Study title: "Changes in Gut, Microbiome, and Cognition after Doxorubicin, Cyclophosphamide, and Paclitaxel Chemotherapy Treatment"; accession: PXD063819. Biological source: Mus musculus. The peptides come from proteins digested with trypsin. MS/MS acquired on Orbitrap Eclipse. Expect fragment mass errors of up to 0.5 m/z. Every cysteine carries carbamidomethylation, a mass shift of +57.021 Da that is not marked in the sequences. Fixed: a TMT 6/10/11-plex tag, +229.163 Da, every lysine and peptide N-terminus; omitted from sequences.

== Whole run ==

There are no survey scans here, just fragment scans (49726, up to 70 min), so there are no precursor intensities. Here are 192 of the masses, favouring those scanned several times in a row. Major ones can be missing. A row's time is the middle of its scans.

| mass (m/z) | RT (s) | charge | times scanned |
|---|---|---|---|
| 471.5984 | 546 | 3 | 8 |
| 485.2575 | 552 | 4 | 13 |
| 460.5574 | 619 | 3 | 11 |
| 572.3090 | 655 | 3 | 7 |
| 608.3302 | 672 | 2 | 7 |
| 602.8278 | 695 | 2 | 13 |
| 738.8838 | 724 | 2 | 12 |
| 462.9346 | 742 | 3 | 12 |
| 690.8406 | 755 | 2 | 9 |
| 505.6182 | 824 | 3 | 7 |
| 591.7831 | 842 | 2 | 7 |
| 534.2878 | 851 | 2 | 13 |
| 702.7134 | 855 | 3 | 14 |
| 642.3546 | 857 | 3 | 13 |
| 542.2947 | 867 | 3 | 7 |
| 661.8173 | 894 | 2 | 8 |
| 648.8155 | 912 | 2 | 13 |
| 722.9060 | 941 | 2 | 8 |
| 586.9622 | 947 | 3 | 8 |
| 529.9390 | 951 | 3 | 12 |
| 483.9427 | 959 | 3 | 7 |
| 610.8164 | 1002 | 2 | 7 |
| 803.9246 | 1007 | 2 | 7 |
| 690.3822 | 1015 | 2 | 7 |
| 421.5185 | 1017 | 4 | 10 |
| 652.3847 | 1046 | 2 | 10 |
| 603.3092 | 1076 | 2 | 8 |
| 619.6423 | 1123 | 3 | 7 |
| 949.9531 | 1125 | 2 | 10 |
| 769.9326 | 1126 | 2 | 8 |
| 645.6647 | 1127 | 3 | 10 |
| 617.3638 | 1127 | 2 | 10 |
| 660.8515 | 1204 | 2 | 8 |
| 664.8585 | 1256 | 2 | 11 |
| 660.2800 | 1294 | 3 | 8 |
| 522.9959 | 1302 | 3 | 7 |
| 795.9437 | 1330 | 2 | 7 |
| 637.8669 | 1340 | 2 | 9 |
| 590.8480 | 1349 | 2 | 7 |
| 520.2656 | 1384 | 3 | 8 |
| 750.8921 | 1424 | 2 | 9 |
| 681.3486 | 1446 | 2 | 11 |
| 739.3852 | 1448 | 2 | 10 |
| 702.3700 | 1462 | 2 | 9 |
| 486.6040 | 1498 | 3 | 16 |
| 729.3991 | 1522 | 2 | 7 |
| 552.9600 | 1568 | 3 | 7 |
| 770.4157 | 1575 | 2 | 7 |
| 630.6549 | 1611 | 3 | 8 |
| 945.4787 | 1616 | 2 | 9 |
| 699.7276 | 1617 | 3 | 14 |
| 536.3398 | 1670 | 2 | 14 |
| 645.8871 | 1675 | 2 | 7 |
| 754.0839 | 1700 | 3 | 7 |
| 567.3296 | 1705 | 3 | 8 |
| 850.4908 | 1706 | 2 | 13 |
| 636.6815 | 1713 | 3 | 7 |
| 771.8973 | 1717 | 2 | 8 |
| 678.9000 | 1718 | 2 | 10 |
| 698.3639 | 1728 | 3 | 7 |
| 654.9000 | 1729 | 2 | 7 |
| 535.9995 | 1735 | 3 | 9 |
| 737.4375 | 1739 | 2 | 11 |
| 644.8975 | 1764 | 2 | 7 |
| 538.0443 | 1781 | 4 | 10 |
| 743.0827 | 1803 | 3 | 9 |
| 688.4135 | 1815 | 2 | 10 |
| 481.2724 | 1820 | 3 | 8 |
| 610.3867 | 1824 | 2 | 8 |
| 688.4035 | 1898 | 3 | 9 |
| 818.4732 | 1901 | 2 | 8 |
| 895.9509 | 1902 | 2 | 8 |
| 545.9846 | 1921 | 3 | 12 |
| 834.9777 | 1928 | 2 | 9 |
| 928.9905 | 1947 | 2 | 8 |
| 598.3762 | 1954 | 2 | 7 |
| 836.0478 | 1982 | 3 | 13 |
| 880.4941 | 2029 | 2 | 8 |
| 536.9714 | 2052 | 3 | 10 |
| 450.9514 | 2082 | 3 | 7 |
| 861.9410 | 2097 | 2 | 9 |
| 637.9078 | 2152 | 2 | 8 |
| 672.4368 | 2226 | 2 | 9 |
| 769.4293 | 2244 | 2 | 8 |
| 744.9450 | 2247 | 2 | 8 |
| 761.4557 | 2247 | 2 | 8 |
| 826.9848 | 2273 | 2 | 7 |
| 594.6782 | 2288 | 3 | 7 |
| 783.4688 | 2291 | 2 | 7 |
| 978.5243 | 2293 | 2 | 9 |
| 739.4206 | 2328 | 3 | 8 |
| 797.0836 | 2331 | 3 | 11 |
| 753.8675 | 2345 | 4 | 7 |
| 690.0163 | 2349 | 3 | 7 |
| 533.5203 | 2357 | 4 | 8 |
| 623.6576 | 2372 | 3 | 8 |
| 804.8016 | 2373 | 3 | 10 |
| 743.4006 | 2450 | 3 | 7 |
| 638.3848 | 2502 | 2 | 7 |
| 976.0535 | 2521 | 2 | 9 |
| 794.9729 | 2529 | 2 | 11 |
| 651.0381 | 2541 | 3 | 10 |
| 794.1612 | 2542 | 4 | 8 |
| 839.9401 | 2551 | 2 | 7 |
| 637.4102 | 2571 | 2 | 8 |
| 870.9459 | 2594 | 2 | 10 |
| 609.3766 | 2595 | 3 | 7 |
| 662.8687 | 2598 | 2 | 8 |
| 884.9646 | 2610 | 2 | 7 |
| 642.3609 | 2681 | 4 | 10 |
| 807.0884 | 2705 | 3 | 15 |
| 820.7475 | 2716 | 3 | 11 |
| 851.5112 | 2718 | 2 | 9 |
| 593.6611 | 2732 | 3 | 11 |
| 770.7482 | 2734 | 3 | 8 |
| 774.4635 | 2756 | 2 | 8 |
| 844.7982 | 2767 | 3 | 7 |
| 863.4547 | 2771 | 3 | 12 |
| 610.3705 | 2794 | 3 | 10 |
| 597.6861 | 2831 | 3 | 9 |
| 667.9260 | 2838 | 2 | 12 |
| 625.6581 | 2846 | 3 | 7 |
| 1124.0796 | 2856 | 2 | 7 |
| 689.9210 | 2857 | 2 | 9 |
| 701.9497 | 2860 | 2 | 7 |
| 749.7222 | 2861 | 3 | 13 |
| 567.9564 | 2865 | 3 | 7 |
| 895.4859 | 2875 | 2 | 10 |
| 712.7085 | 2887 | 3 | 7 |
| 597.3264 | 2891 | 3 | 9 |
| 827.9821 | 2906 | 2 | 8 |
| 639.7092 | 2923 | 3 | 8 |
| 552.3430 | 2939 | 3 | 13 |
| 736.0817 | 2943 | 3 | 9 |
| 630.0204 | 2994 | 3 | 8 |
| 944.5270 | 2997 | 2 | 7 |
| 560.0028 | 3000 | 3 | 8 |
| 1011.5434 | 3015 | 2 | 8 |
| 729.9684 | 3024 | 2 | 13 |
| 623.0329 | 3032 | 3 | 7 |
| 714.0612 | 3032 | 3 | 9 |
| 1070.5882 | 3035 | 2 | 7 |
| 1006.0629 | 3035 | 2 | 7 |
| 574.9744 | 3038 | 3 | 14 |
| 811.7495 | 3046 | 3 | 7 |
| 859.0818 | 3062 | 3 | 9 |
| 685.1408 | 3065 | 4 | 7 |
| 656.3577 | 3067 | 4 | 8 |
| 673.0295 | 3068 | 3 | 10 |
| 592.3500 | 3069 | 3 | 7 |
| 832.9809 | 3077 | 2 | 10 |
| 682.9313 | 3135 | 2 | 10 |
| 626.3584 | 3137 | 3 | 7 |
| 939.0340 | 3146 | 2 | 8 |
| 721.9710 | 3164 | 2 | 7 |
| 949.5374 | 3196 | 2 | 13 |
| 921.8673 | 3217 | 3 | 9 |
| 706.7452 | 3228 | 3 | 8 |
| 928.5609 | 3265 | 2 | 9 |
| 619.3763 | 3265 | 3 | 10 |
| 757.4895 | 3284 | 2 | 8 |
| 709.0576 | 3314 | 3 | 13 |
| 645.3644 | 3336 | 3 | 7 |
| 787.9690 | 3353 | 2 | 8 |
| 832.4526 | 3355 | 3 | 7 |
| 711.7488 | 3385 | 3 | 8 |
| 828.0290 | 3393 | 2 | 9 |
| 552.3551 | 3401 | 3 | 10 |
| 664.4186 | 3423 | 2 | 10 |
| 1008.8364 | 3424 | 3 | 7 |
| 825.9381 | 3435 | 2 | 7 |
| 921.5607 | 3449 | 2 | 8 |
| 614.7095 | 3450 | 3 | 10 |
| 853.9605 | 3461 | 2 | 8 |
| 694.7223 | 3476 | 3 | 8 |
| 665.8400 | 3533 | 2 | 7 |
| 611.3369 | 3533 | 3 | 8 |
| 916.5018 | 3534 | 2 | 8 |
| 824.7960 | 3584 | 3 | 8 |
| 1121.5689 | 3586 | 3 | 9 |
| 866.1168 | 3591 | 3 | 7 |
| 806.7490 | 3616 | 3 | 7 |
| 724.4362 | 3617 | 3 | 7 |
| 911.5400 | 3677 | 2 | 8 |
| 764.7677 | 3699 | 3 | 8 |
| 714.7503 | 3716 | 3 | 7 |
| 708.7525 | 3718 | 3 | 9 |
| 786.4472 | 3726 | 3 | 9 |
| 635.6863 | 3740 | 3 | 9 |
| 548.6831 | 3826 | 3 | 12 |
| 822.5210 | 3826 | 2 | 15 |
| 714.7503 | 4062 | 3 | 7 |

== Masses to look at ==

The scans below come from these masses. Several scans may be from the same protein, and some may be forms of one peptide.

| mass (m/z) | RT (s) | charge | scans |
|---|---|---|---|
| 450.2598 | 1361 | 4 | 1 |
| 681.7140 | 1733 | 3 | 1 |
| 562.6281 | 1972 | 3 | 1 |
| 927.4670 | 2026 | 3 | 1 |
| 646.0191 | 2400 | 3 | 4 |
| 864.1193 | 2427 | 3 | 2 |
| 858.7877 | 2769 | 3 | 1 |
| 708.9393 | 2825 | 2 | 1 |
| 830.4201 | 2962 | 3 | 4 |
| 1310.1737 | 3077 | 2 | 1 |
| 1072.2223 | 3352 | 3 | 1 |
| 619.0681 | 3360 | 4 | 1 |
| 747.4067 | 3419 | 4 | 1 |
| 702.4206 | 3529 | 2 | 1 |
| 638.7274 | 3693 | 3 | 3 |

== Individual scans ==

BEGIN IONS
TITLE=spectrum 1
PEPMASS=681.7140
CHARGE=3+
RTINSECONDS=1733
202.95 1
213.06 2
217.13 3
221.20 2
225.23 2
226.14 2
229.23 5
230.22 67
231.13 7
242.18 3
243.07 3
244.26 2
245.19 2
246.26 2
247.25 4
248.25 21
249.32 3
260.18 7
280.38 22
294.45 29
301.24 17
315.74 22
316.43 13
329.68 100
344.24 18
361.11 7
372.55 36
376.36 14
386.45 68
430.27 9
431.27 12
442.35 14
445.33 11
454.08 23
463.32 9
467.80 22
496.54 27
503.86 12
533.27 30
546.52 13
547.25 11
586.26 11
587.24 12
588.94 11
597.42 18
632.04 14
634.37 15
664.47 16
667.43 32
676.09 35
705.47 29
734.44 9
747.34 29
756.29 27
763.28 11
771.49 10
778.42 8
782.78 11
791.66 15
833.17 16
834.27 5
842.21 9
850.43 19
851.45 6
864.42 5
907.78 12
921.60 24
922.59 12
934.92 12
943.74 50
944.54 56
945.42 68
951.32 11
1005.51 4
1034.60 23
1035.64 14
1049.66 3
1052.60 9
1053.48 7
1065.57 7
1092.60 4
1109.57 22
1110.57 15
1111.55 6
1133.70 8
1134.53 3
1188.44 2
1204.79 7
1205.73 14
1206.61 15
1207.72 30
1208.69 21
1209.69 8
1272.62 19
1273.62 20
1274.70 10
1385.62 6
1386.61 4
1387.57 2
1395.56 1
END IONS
Leading candidate: KALYGTTSETATWR
Match confidence: 99%
Labelled peaks:
361.11,y2
533.27,y4
634.37,y5
763.28,y6
850.43,y7
951.32,y8
1052.60,y9
1109.57,y10
1272.62,y11
1385.62,y12
587.24,b1
294.45,b1++
329.68,b2++
771.49,b3
386.45,b3++
496.54,b5++
1092.60,b6
597.42,b7++
705.47,b9++
756.29,b10++
791.66,b11++
842.21,b12++
934.92,b13++
344.24,y2-NH3
632.04,b8-H2O++
676.09,parent-H2O+++
851.45,y7 iso1
1053.48,y9 iso1
1110.57,y10 iso1
1386.61,y12 iso1

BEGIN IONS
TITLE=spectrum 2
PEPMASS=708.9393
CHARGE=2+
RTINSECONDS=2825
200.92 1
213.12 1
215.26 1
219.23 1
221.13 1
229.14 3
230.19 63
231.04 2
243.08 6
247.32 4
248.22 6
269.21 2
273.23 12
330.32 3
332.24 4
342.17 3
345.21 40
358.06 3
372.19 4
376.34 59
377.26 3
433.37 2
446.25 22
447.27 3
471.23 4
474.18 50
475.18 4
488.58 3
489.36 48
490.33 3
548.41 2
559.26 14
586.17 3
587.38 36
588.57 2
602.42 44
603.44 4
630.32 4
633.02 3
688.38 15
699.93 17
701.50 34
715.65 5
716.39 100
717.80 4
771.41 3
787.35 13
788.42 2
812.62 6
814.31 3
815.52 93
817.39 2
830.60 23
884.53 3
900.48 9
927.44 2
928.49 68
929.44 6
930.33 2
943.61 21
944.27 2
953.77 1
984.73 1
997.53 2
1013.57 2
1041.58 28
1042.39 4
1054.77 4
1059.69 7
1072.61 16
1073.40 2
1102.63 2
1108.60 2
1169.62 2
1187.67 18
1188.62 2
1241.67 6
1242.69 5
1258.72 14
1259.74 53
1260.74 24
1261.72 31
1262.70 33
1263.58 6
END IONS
Leading candidate: DELEVILK
Match confidence: 99%
Labelled peaks:
376.34,y1
489.36,y2
602.42,y3
701.50,y4
830.60,y5
943.61,y6
1072.61,y7
345.21,b1
474.18,b2
587.38,b3
716.39,b4
815.52,b5
928.49,b6
1041.58,b7
812.62,y5-H2O
1054.77,y7-H2O
446.25,a2
559.26,a3
688.38,a4
787.35,a5
900.48,a6
699.93,parent-H2O++
377.26,y1 iso1
475.18,b2 iso1
490.33,y2 iso1
588.57,b3 iso1
603.44,y3 iso1
929.44,b6 iso1
1042.39,b7 iso1

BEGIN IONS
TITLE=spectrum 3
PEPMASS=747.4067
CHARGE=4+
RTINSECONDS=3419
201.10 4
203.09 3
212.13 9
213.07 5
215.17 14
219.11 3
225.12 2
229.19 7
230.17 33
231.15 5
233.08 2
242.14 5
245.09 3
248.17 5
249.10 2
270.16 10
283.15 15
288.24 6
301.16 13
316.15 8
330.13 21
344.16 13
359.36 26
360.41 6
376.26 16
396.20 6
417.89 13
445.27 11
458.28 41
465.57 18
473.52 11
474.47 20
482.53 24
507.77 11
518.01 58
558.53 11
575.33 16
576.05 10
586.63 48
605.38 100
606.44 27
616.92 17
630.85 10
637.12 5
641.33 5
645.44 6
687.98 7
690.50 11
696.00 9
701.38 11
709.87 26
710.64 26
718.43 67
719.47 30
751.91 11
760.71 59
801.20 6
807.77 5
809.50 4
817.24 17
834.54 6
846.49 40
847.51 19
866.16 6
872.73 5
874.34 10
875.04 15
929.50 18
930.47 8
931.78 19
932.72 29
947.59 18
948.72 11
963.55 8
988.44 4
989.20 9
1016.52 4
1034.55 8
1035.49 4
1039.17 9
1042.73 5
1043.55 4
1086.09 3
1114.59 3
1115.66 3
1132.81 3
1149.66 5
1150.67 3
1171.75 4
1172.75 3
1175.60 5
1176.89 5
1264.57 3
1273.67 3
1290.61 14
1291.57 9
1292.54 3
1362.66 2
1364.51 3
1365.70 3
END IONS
Leading candidate: EVFIQTLDDLTWM[Oxidation]DAETKK
Match confidence: 99%
Labelled peaks:
376.26,y1
834.54,y3
417.89,y3++
963.55,y4
482.53,y4++
1034.55,y5
518.01,y5++
1149.66,y6
575.33,y6++
458.28,b2
605.38,b3
718.43,b4
846.49,b5
947.59,b6
474.47,b6++
1175.60,b8
1290.61,b9
929.50,b6-H2O
1273.67,b9-NH3
359.36,b1 or y1-NH3
606.44,b3 iso1
719.47,b4 iso1
847.51,b5 iso1
930.47,b6-H2O iso1
948.72,b6 iso1
1035.49,y5 iso1
1150.67,y6 iso1
1291.57,b9 iso1

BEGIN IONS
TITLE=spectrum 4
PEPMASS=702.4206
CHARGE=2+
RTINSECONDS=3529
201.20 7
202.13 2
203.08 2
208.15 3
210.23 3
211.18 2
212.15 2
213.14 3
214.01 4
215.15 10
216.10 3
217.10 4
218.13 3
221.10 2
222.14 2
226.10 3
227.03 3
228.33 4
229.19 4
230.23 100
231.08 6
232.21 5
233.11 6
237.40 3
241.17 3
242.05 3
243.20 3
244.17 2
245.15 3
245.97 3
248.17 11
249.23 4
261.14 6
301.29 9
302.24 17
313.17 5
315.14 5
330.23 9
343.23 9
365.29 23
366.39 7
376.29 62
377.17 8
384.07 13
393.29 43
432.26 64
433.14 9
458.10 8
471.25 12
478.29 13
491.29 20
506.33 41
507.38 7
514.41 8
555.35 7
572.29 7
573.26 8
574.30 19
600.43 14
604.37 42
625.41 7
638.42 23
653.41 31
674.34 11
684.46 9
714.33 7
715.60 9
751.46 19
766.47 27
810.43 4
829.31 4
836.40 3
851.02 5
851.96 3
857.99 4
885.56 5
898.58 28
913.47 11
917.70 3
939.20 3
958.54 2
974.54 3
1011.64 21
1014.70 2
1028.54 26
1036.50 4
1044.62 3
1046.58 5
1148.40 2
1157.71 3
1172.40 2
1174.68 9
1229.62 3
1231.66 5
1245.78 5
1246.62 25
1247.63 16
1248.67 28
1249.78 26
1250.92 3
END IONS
Leading candidate: YLFLFDK
Match confidence: 99%
Labelled peaks:
376.29,y1
491.29,y2
638.42,y3
751.46,y4
898.58,y5
1011.64,y6
393.29,b1
506.33,b2
653.41,b3
766.47,b4
913.47,b5
1028.54,b6
365.29,a1
478.29,a2
625.41,a3
885.56,a5
377.17,y1 iso1
507.38,b2 iso1

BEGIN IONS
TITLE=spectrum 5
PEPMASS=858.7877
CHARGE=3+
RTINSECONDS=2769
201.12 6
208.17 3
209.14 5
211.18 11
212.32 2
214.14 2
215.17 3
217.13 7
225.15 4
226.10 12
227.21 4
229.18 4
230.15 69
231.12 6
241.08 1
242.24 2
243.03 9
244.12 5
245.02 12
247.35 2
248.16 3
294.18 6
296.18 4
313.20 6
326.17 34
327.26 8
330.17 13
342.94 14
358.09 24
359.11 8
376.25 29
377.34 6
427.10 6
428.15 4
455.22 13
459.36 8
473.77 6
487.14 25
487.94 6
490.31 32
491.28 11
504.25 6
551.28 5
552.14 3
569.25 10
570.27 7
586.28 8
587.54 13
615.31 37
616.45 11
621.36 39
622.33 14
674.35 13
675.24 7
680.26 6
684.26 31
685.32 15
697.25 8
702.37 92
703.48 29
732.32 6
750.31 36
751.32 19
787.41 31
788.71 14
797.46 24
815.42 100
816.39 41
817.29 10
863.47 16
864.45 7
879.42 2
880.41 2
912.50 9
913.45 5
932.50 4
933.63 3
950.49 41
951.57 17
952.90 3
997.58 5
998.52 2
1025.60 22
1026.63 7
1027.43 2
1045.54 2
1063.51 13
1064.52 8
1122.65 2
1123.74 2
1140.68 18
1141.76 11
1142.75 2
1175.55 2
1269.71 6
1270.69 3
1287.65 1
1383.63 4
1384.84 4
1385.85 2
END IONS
Leading candidate: QEQSLPIDENQLSLEMNK
Match confidence: 99%
Labelled peaks:
376.25,y1
490.31,y2
621.36,y3
750.31,y4
863.47,y5
950.49,y6
1063.51,y7
880.41,y13++
358.09,b1
487.14,b2
615.31,b3
702.37,b4
815.42,b5
912.50,b6
1025.60,b7
1140.68,b8
1269.71,b9
1383.63,b10
732.32,y4-H2O
932.50,y6-H2O
684.26,b4-H2O
797.46,b5-H2O
330.17,a1
674.35,a4
787.41,a5
997.58,a7
359.11,b1 iso1
377.34,y1 iso1
491.28,y2 iso1
616.45,b3 iso1
622.33,y3 iso1
703.48,b4 iso1
751.32,y4 iso1
816.39,b5 iso1
864.45,y5 iso1
913.45,b6 iso1
933.63,y6-H2O iso1
951.57,y6 iso1
1026.63,b7 iso1
1064.52,y7 iso1
1141.76,b8 iso1
1270.69,b9 iso1

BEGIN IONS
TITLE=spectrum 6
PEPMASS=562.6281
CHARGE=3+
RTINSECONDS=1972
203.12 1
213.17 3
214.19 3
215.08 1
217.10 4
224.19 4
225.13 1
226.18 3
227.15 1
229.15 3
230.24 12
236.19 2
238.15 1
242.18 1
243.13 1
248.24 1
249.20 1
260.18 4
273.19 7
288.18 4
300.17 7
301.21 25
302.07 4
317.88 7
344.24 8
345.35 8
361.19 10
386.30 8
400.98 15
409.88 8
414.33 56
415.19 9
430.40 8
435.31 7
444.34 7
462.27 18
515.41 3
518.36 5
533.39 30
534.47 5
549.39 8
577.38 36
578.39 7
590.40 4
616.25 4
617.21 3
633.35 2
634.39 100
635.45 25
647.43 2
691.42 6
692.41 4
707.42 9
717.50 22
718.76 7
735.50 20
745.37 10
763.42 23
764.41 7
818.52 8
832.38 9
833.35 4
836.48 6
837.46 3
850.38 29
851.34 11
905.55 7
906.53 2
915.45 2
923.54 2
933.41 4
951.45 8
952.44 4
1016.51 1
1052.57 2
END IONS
Compared with scan 1, the neutral mass is about 357.26 Da lighter. Recurring here: that scan's y2, y4, y6, y7 and y8. Shifted by that mass: scan 1's b3 to 414.33 (b2 here), b6 to 735.50 (b5 here).
Leading candidate: ALYGTTSETATWR
Match confidence: 99%
Labelled peaks:
361.19,y2
462.27,y3
533.39,y4
763.42,y6
850.38,y7
951.45,y8
301.21,b1
414.33,b2
735.50,b5
836.48,b6
923.54,b7
344.24,y2-NH3
444.34,y3-H2O
745.37,y6-H2O
832.38,y7-H2O
717.50,b5-H2O
818.52,b6-H2O
905.55,b7-H2O
273.19,a1
386.30,a2
549.39,a3
707.42,a5
577.38,b3 or b9++
634.39,y5 or b4
415.19,b2 iso1
534.47,y4 iso1
764.41,y6 iso1
837.46,b6 iso1
851.34,y7 iso1
906.53,b7-H2O iso1
952.44,y8 iso1

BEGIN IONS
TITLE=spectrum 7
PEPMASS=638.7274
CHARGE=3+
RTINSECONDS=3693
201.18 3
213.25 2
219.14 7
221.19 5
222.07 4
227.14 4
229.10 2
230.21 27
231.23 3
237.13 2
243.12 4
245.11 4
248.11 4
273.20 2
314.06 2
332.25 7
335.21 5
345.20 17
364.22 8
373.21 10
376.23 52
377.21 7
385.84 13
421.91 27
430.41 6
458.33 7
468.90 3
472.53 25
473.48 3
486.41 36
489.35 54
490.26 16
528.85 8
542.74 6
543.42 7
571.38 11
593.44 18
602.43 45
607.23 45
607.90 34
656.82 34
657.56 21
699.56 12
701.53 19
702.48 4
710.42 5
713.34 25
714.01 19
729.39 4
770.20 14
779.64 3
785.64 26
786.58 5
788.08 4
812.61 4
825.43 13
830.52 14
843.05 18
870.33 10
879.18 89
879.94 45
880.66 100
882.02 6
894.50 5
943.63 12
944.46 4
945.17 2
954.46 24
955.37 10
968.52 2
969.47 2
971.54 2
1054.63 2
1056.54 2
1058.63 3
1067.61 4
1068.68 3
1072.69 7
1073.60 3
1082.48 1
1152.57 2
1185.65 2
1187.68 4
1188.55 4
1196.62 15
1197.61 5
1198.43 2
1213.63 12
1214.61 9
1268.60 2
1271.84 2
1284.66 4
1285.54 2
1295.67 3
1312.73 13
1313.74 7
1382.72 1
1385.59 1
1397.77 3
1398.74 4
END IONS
Compared with scan 2, the neutral mass is about 497.30 Da heavier. The peaks in common include that scan's b1, y1, y2, y3, y4, y5, y6 and y7. Shifted by that mass: that scan's b2 to 971.54 (b6 here), b4 to 1213.63 (b8 here), b5 to 1312.73 (b9 here).
Leading candidate: DILRDELEVILK
Match confidence: 99%
Labelled peaks:
376.23,y1
489.35,y2
602.43,y3
701.53,y4
830.52,y5
943.63,y6
472.53,y6++
1072.69,y7
1187.68,y8
785.64,y11++
345.20,b1
458.33,b2
571.38,b3
364.22,b4++
421.91,b5++
971.54,b6
486.41,b6++
542.74,b7++
1213.63,b8
607.23,b8++
1312.73,b9
656.82,b9++
713.34,b10++
770.20,b11++
812.61,y5-H2O
710.42,b4-NH3
825.43,b5-NH3
954.46,b6-NH3
1067.61,b7-NH3
1196.62,b8-NH3
1295.67,b9-NH3
699.56,a4
377.21,y1 iso1
490.26,y2 iso1
702.48,y4 iso1
944.46,y6 iso1
955.37,b6-NH3 iso1
1068.68,b7-NH3 iso1
1073.60,y7 iso1
1197.61,b8-NH3 iso1
1214.61,b8 iso1
1313.74,b9 iso1

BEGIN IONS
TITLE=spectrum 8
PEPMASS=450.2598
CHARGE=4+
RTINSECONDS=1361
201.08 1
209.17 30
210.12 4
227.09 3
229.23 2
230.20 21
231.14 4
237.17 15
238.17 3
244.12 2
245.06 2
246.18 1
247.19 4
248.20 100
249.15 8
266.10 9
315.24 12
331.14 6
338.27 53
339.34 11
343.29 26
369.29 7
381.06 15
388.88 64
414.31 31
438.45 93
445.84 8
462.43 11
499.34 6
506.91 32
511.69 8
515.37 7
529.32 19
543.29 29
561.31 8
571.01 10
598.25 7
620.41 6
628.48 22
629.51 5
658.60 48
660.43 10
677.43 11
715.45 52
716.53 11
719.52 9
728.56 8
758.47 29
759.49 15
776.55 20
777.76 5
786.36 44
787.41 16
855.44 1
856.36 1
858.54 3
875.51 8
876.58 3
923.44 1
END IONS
Leading candidate: NYPATVHGALLSGLR
Match confidence: 90%
Labelled peaks:
658.60,y6
786.36,y8
462.43,y9++
511.69,y10++
598.25,y12++
776.55,b5
388.88,b5++
875.51,b6
438.45,b6++
506.91,b7++
571.01,b9++
758.47,b5-H2O
858.54,b6-NH3
445.84,parent-H2O++++
759.49,b5-H2O iso1
787.41,y8 iso1
876.58,b6 iso1

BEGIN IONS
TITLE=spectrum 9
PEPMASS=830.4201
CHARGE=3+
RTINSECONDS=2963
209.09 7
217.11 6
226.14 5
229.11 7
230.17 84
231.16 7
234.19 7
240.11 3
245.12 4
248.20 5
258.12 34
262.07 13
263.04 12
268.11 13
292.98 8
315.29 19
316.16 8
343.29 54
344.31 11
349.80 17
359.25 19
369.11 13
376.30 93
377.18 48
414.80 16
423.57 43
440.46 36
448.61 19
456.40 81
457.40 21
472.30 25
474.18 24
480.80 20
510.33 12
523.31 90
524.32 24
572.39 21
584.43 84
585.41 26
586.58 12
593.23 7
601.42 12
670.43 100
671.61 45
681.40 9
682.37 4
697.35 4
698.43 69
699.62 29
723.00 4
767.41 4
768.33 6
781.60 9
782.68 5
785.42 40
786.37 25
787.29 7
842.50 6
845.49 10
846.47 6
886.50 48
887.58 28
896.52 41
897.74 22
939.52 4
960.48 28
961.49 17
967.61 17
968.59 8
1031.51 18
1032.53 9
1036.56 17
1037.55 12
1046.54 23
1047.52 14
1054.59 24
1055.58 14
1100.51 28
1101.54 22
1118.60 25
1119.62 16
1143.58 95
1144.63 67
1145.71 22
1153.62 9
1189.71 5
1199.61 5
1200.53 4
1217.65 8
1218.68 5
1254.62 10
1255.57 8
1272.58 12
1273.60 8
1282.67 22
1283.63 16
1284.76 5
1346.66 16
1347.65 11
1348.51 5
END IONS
Leading candidate: LIQNM[Oxidation]DASVEPCTDFFK
Match confidence: 99%
Labelled peaks:
376.30,y1
523.31,y2
670.43,y3
785.42,y4
886.50,y5
1046.54,y6
1143.58,y7
572.39,y7++
1272.58,y8
896.52,y13++
343.29,b1
456.40,b2
584.43,b3
698.43,b4
845.49,b5
960.48,b6
1031.51,b7
1118.60,b8
1217.65,b9
1346.66,b10
359.25,y1-NH3
767.41,y4-H2O
768.33,y4-NH3
1254.62,y8-H2O
681.40,b4-NH3
1199.61,b9-H2O
315.29,a1
457.40,b2 iso1
524.32,y2 iso1
585.41,b3 iso1
671.61,y3 iso1
682.37,b4-NH3 iso1
699.62,b4 iso1
786.37,y4 iso1
846.47,b5 iso1
887.58,y5 iso1
961.49,b6 iso1
1032.53,b7 iso1
1047.52,y6 iso1
1119.62,b8 iso1
1144.63,y7 iso1
1200.53,b9-H2O iso1
1218.68,b9 iso1
1255.57,y8-H2O iso1
1273.60,y8 iso1
1347.65,b10 iso1

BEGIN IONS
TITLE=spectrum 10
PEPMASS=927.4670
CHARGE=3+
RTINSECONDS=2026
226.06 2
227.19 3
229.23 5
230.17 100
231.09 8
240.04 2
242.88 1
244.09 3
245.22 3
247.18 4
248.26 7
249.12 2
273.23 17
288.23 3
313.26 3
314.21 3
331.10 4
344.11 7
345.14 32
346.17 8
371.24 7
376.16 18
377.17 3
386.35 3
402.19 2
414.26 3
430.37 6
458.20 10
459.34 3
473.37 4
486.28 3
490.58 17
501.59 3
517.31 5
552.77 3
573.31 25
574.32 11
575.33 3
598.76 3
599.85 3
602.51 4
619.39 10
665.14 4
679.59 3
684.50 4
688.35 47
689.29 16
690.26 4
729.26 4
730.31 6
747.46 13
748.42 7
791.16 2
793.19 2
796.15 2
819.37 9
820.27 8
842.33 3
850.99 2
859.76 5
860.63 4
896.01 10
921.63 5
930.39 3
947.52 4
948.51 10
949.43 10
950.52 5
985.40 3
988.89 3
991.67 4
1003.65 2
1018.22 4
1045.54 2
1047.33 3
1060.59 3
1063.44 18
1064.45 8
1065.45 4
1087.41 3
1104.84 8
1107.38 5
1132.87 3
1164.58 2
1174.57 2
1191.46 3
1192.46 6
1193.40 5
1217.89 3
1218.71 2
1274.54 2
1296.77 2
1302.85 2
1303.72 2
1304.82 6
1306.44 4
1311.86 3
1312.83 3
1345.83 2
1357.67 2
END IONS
Leading candidate: DLDDMEDENEQLKQENK
Match confidence: 99%
Labelled peaks:
376.16,y1
619.39,y3
747.46,y4
1217.89,y6
1345.83,y7
345.14,b1
458.20,b2
573.31,b3
688.35,b4
819.37,b5
948.51,b6
1063.44,b7
1192.46,b8
1306.44,b9
930.39,b6-H2O
430.37,a2
377.17,y1 iso1
459.34,b2 iso1
574.32,b3 iso1
689.29,b4 iso1
748.42,y4 iso1
1064.45,b7 iso1
1193.40,b8 iso1

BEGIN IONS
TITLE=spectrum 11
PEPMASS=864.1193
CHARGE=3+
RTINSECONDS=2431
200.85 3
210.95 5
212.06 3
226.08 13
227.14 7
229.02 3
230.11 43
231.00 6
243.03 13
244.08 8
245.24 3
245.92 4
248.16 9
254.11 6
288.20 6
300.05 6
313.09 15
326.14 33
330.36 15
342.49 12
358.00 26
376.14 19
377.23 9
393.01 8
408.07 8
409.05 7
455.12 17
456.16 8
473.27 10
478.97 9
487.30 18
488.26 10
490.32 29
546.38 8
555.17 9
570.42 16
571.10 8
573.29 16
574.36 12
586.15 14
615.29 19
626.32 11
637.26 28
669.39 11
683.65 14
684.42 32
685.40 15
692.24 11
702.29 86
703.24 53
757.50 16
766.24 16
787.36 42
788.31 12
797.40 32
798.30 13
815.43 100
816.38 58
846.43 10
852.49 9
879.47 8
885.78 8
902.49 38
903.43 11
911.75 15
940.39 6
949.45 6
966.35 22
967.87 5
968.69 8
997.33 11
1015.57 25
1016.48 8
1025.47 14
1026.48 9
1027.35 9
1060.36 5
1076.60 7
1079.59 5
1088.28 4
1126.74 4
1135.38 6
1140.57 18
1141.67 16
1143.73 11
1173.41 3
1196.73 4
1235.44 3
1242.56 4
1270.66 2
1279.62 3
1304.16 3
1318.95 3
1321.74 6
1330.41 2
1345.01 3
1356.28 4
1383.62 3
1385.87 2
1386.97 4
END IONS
Compared with scan 5, this peptide measures about 15.99 Da heavier. The peaks in common include scan 5's b3, b4, b5, b7, b8, b10, y1 and y2. Moved by the same mass: that scan's y3 to 637.26, y4 to 766.24, y5 to 879.47, y6 to 966.35, y7 to 1079.59.
Leading candidate: QEQSLPIDENQLSLEM[Oxidation]NK
Match confidence: 99%
Labelled peaks:
376.14,y1
490.32,y2
637.26,y3
766.24,y4
879.47,y5
966.35,y6
1079.59,y7
1321.74,y9
358.00,b1
487.30,b2
615.29,b3
702.29,b4
815.43,b5
1025.47,b7
1140.57,b8
1383.62,b10
692.24,b10++
473.27,y2-NH3
949.45,y6-NH3
684.42,b4-H2O
797.40,b5-H2O
626.32,b9-H2O++
968.69,b15-H2O++
787.36,a5
685.40,b4-H2O iso1
798.30,b5-H2O iso1
816.38,b5 iso1
1026.48,b7 iso1
1141.67,b8 iso1

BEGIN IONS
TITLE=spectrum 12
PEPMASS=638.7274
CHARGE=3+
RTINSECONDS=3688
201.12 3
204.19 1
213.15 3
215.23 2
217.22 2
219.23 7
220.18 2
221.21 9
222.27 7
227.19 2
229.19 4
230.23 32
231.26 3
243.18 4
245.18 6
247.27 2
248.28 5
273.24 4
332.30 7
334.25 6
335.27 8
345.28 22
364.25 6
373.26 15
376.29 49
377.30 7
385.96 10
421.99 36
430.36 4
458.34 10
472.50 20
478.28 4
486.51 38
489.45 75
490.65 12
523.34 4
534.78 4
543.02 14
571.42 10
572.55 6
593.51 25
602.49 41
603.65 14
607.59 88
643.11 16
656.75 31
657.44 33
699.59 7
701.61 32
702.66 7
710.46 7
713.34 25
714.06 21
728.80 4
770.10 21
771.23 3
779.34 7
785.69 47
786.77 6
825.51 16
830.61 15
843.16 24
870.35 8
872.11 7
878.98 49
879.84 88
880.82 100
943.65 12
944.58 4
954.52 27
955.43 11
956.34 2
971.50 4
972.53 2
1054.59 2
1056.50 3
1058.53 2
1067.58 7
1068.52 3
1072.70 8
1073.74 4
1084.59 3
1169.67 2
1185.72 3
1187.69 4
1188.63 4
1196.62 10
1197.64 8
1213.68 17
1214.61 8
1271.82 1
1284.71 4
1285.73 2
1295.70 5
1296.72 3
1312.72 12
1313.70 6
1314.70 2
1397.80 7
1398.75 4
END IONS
The same precursor as scan 7 and at about the same time. The peaks in common include that scan's y3, y4, y5, y6, y6++, y7, y8 and y11++.
Leading candidate: DILRDELEVILK
Match confidence: 99%
Labelled peaks:
376.29,y1
489.45,y2
602.49,y3
701.61,y4
830.61,y5
943.65,y6
472.50,y6++
1072.70,y7
1187.69,y8
785.69,y11++
345.28,b1
458.34,b2
571.42,b3
364.25,b4++
421.99,b5++
971.50,b6
486.51,b6++
1084.59,b7
543.02,b7++
1213.68,b8
607.59,b8++
1312.72,b9
656.75,b9++
713.34,b10++
770.10,b11++
710.46,b4-NH3
825.51,b5-NH3
954.52,b6-NH3
430.36,a2
377.30,y1 iso1
603.65,y3 iso1
702.66,y4 iso1
944.58,y6 iso1
955.43,b6-NH3 iso1
972.53,b6 iso1
1073.74,y7 iso1
1188.63,y8 iso1
1214.61,b8 iso1
1313.70,b9 iso1

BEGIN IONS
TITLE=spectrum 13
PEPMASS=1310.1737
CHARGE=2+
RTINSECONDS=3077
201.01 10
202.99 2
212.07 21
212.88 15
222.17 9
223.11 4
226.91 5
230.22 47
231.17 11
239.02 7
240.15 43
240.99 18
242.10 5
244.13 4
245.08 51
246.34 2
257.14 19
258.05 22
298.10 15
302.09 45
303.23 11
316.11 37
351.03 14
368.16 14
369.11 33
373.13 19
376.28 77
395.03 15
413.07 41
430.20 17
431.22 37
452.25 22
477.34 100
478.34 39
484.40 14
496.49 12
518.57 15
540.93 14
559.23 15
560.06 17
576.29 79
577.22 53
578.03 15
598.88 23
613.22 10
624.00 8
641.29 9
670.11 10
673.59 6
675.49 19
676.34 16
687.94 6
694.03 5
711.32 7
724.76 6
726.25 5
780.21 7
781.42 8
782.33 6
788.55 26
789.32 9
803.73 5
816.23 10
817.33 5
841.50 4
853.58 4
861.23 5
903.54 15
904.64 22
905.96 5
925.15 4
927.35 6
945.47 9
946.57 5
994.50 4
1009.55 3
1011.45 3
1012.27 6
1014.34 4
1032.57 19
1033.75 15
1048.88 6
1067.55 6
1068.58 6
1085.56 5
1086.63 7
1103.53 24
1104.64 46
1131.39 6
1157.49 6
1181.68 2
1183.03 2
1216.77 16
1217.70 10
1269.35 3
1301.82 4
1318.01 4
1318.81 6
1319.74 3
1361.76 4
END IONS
Leading candidate: NSELFDPFDLFDVRDFGK
Match confidence: 40%
Competing matches: another sequence or form, 60%
Labelled peaks:
376.28,y1
431.22,b2
560.06,b3
1032.57,b7
316.11,a1
1033.75,b7 iso1

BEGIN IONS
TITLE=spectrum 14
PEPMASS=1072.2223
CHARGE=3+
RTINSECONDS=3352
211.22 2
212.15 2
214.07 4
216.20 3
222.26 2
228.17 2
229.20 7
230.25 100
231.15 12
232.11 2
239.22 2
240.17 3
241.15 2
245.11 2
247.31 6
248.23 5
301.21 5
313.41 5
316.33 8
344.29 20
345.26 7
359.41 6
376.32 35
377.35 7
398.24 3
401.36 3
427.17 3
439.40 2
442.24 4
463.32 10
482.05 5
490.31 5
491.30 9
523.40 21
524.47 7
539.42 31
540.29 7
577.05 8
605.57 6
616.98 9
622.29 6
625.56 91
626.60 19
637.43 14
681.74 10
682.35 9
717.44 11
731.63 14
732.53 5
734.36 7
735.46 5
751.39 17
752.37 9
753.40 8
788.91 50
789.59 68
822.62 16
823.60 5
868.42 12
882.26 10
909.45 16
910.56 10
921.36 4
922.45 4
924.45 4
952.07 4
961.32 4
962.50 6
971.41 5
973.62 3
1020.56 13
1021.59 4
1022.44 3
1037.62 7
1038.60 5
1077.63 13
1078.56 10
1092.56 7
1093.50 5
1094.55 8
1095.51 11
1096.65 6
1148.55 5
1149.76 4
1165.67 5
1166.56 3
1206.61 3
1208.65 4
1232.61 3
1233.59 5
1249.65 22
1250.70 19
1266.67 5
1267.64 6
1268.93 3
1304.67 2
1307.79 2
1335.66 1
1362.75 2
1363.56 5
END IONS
Leading candidate: NFNKDGDLVDWWTQQSANNFK
Match confidence: 99%
Labelled peaks:
376.32,y1
523.40,y2
637.43,y3
751.39,y4
822.62,y5
909.45,y6
1037.62,y7
1165.67,y8
1266.67,y9
344.29,b1
491.30,b2
1077.63,b5
539.42,b5++
1249.65,b7
625.56,b7++
682.35,b8++
731.63,b9++
788.91,b10++
882.26,b11++
1020.56,y7-NH3
868.42,y12-H2O++
316.33,a1
463.32,a2
377.35,y1 iso1
524.47,y2 iso1
752.37,y4 iso1
823.60,y5 iso1
910.56,y6 iso1
1021.59,y7-NH3 iso1
1038.60,y7 iso1
1078.56,b5 iso1
1166.56,y8 iso1
1250.70,b7 iso1

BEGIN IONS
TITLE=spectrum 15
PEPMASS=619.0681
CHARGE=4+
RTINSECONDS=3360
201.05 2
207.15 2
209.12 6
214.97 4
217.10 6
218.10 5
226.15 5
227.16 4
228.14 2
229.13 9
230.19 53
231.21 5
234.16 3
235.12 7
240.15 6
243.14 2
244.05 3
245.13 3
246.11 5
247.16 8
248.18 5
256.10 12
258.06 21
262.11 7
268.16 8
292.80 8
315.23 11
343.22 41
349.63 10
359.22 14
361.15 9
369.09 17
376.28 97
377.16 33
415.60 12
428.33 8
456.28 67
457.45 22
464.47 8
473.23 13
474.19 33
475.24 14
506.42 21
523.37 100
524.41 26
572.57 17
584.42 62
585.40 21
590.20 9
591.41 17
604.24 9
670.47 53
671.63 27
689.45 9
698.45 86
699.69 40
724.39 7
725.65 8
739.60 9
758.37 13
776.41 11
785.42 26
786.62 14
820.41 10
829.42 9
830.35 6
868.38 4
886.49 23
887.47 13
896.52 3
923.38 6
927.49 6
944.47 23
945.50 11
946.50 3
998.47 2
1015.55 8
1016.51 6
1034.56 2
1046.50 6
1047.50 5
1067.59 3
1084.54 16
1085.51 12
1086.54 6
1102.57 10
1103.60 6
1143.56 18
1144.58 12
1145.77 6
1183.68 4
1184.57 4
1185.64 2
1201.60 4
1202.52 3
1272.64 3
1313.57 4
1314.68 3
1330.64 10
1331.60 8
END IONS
Relative to scan 9, the neutral mass is about 16.00 Da lighter. Shared peaks include scan 9's y2, y3, y4, y5, y6, y7, y7++ and y8. Moved by the same mass: that scan's b5 to 829.42, b6 to 944.47, b7 to 1015.55, b8 to 1102.57, b9 to 1201.60.
Leading candidate: LIQNMDASVEPCTDFFK
Match confidence: 99%
Labelled peaks:
376.28,y1
523.37,y2
670.47,y3
785.42,y4
886.49,y5
1046.50,y6
1143.56,y7
572.57,y7++
1272.64,y8
343.22,b1
456.28,b2
584.42,b3
698.45,b4
829.42,b5
944.47,b6
1015.55,b7
1102.57,b8
1201.60,b9
1330.64,b10
359.22,y1-NH3
927.49,b6-NH3
998.47,b7-NH3
1084.54,b8-H2O
1183.68,b9-H2O
1184.57,b9-NH3
315.23,a1
428.33,a2
377.16,y1 iso1
457.45,b2 iso1
524.41,y2 iso1
585.40,b3 iso1
671.63,y3 iso1
830.35,b5 iso1
887.47,y5 iso1
1016.51,b7 iso1
1085.51,b8-H2O iso1
1103.60,b8 iso1
1144.58,y7 iso1
1185.64,b9-NH3 iso1
1202.52,b9 iso1
1331.60,b10 iso1

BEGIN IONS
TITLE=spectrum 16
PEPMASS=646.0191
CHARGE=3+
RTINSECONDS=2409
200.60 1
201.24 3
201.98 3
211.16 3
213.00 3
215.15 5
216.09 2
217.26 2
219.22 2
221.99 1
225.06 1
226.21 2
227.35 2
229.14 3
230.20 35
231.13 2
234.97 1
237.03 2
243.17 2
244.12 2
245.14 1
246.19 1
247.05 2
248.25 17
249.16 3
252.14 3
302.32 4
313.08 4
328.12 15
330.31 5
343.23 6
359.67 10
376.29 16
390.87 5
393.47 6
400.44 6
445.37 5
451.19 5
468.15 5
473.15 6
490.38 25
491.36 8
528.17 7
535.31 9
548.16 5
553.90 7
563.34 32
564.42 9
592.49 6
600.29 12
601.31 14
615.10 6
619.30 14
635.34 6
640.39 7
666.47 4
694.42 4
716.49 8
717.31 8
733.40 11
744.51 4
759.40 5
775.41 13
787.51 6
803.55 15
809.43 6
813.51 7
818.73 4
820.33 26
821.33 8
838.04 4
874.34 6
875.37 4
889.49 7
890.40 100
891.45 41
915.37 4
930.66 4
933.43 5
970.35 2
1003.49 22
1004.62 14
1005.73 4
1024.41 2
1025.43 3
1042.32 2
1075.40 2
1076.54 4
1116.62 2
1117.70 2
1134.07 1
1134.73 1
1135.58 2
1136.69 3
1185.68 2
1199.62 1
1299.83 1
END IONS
Leading candidate: IGYPDDIISNENK
Match confidence: 99%
Labelled peaks:
376.29,y1
490.38,y2
619.30,y3
733.40,y4
820.33,y5
933.43,y6
343.23,b1
563.34,b3
775.41,b5
890.40,b6
1003.49,b7
1116.62,b8
601.31,y3-H2O
535.31,a3
491.36,y2 iso1
564.42,b3 iso1
821.33,y5 iso1
891.45,b6 iso1
1004.62,b7 iso1
1117.70,b8 iso1

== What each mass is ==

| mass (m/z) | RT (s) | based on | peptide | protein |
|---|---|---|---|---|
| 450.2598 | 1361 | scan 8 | NYPATVHGALLSGLR | Kdm1a |
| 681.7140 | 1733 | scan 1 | KALYGTTSETATWR | Mme |
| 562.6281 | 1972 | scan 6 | ALYGTTSETATWR | Mme |
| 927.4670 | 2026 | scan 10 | DLDDMEDENEQLKQENK | Pawr |
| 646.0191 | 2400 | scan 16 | IGYPDDIISNENK | Mme |
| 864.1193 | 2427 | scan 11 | QEQSLPIDENQLSLEM[Oxidation]NK | Mme |
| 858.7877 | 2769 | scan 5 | QEQSLPIDENQLSLEMNK | Mme |
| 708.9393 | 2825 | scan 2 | DELEVILK | Mme (or a close relative) |
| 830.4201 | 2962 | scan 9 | LIQNM[Oxidation]DASVEPCTDFFK | Mme |
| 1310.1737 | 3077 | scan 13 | NSELFDPFDLFDVRDFGK (only a guess) | Vav2, if the peptide is right |
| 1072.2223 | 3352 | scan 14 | NFNKDGDLVDWWTQQSANNFK | Mme |
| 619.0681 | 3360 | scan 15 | LIQNMDASVEPCTDFFK | Mme |
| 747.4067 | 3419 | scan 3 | EVFIQTLDDLTWM[Oxidation]DAETKK | Mme |
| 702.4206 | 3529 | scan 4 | YLFLFDK | Vav2 |
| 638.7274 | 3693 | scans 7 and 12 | DILRDELEVILK | Mme (or a close relative) |

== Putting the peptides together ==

- Scans 1, 2, 3, 5, 6, 7, 9, 11, 12, 14, 15 and 16: 9 peptides of Neprilysin (Mme, Q61391). These scans cover residues 69-85, 108-119, 258-275, 396-409, 449-467, 480-492 and 596-616 of its 750 residues. 2 of the peptides could also come from a close relative.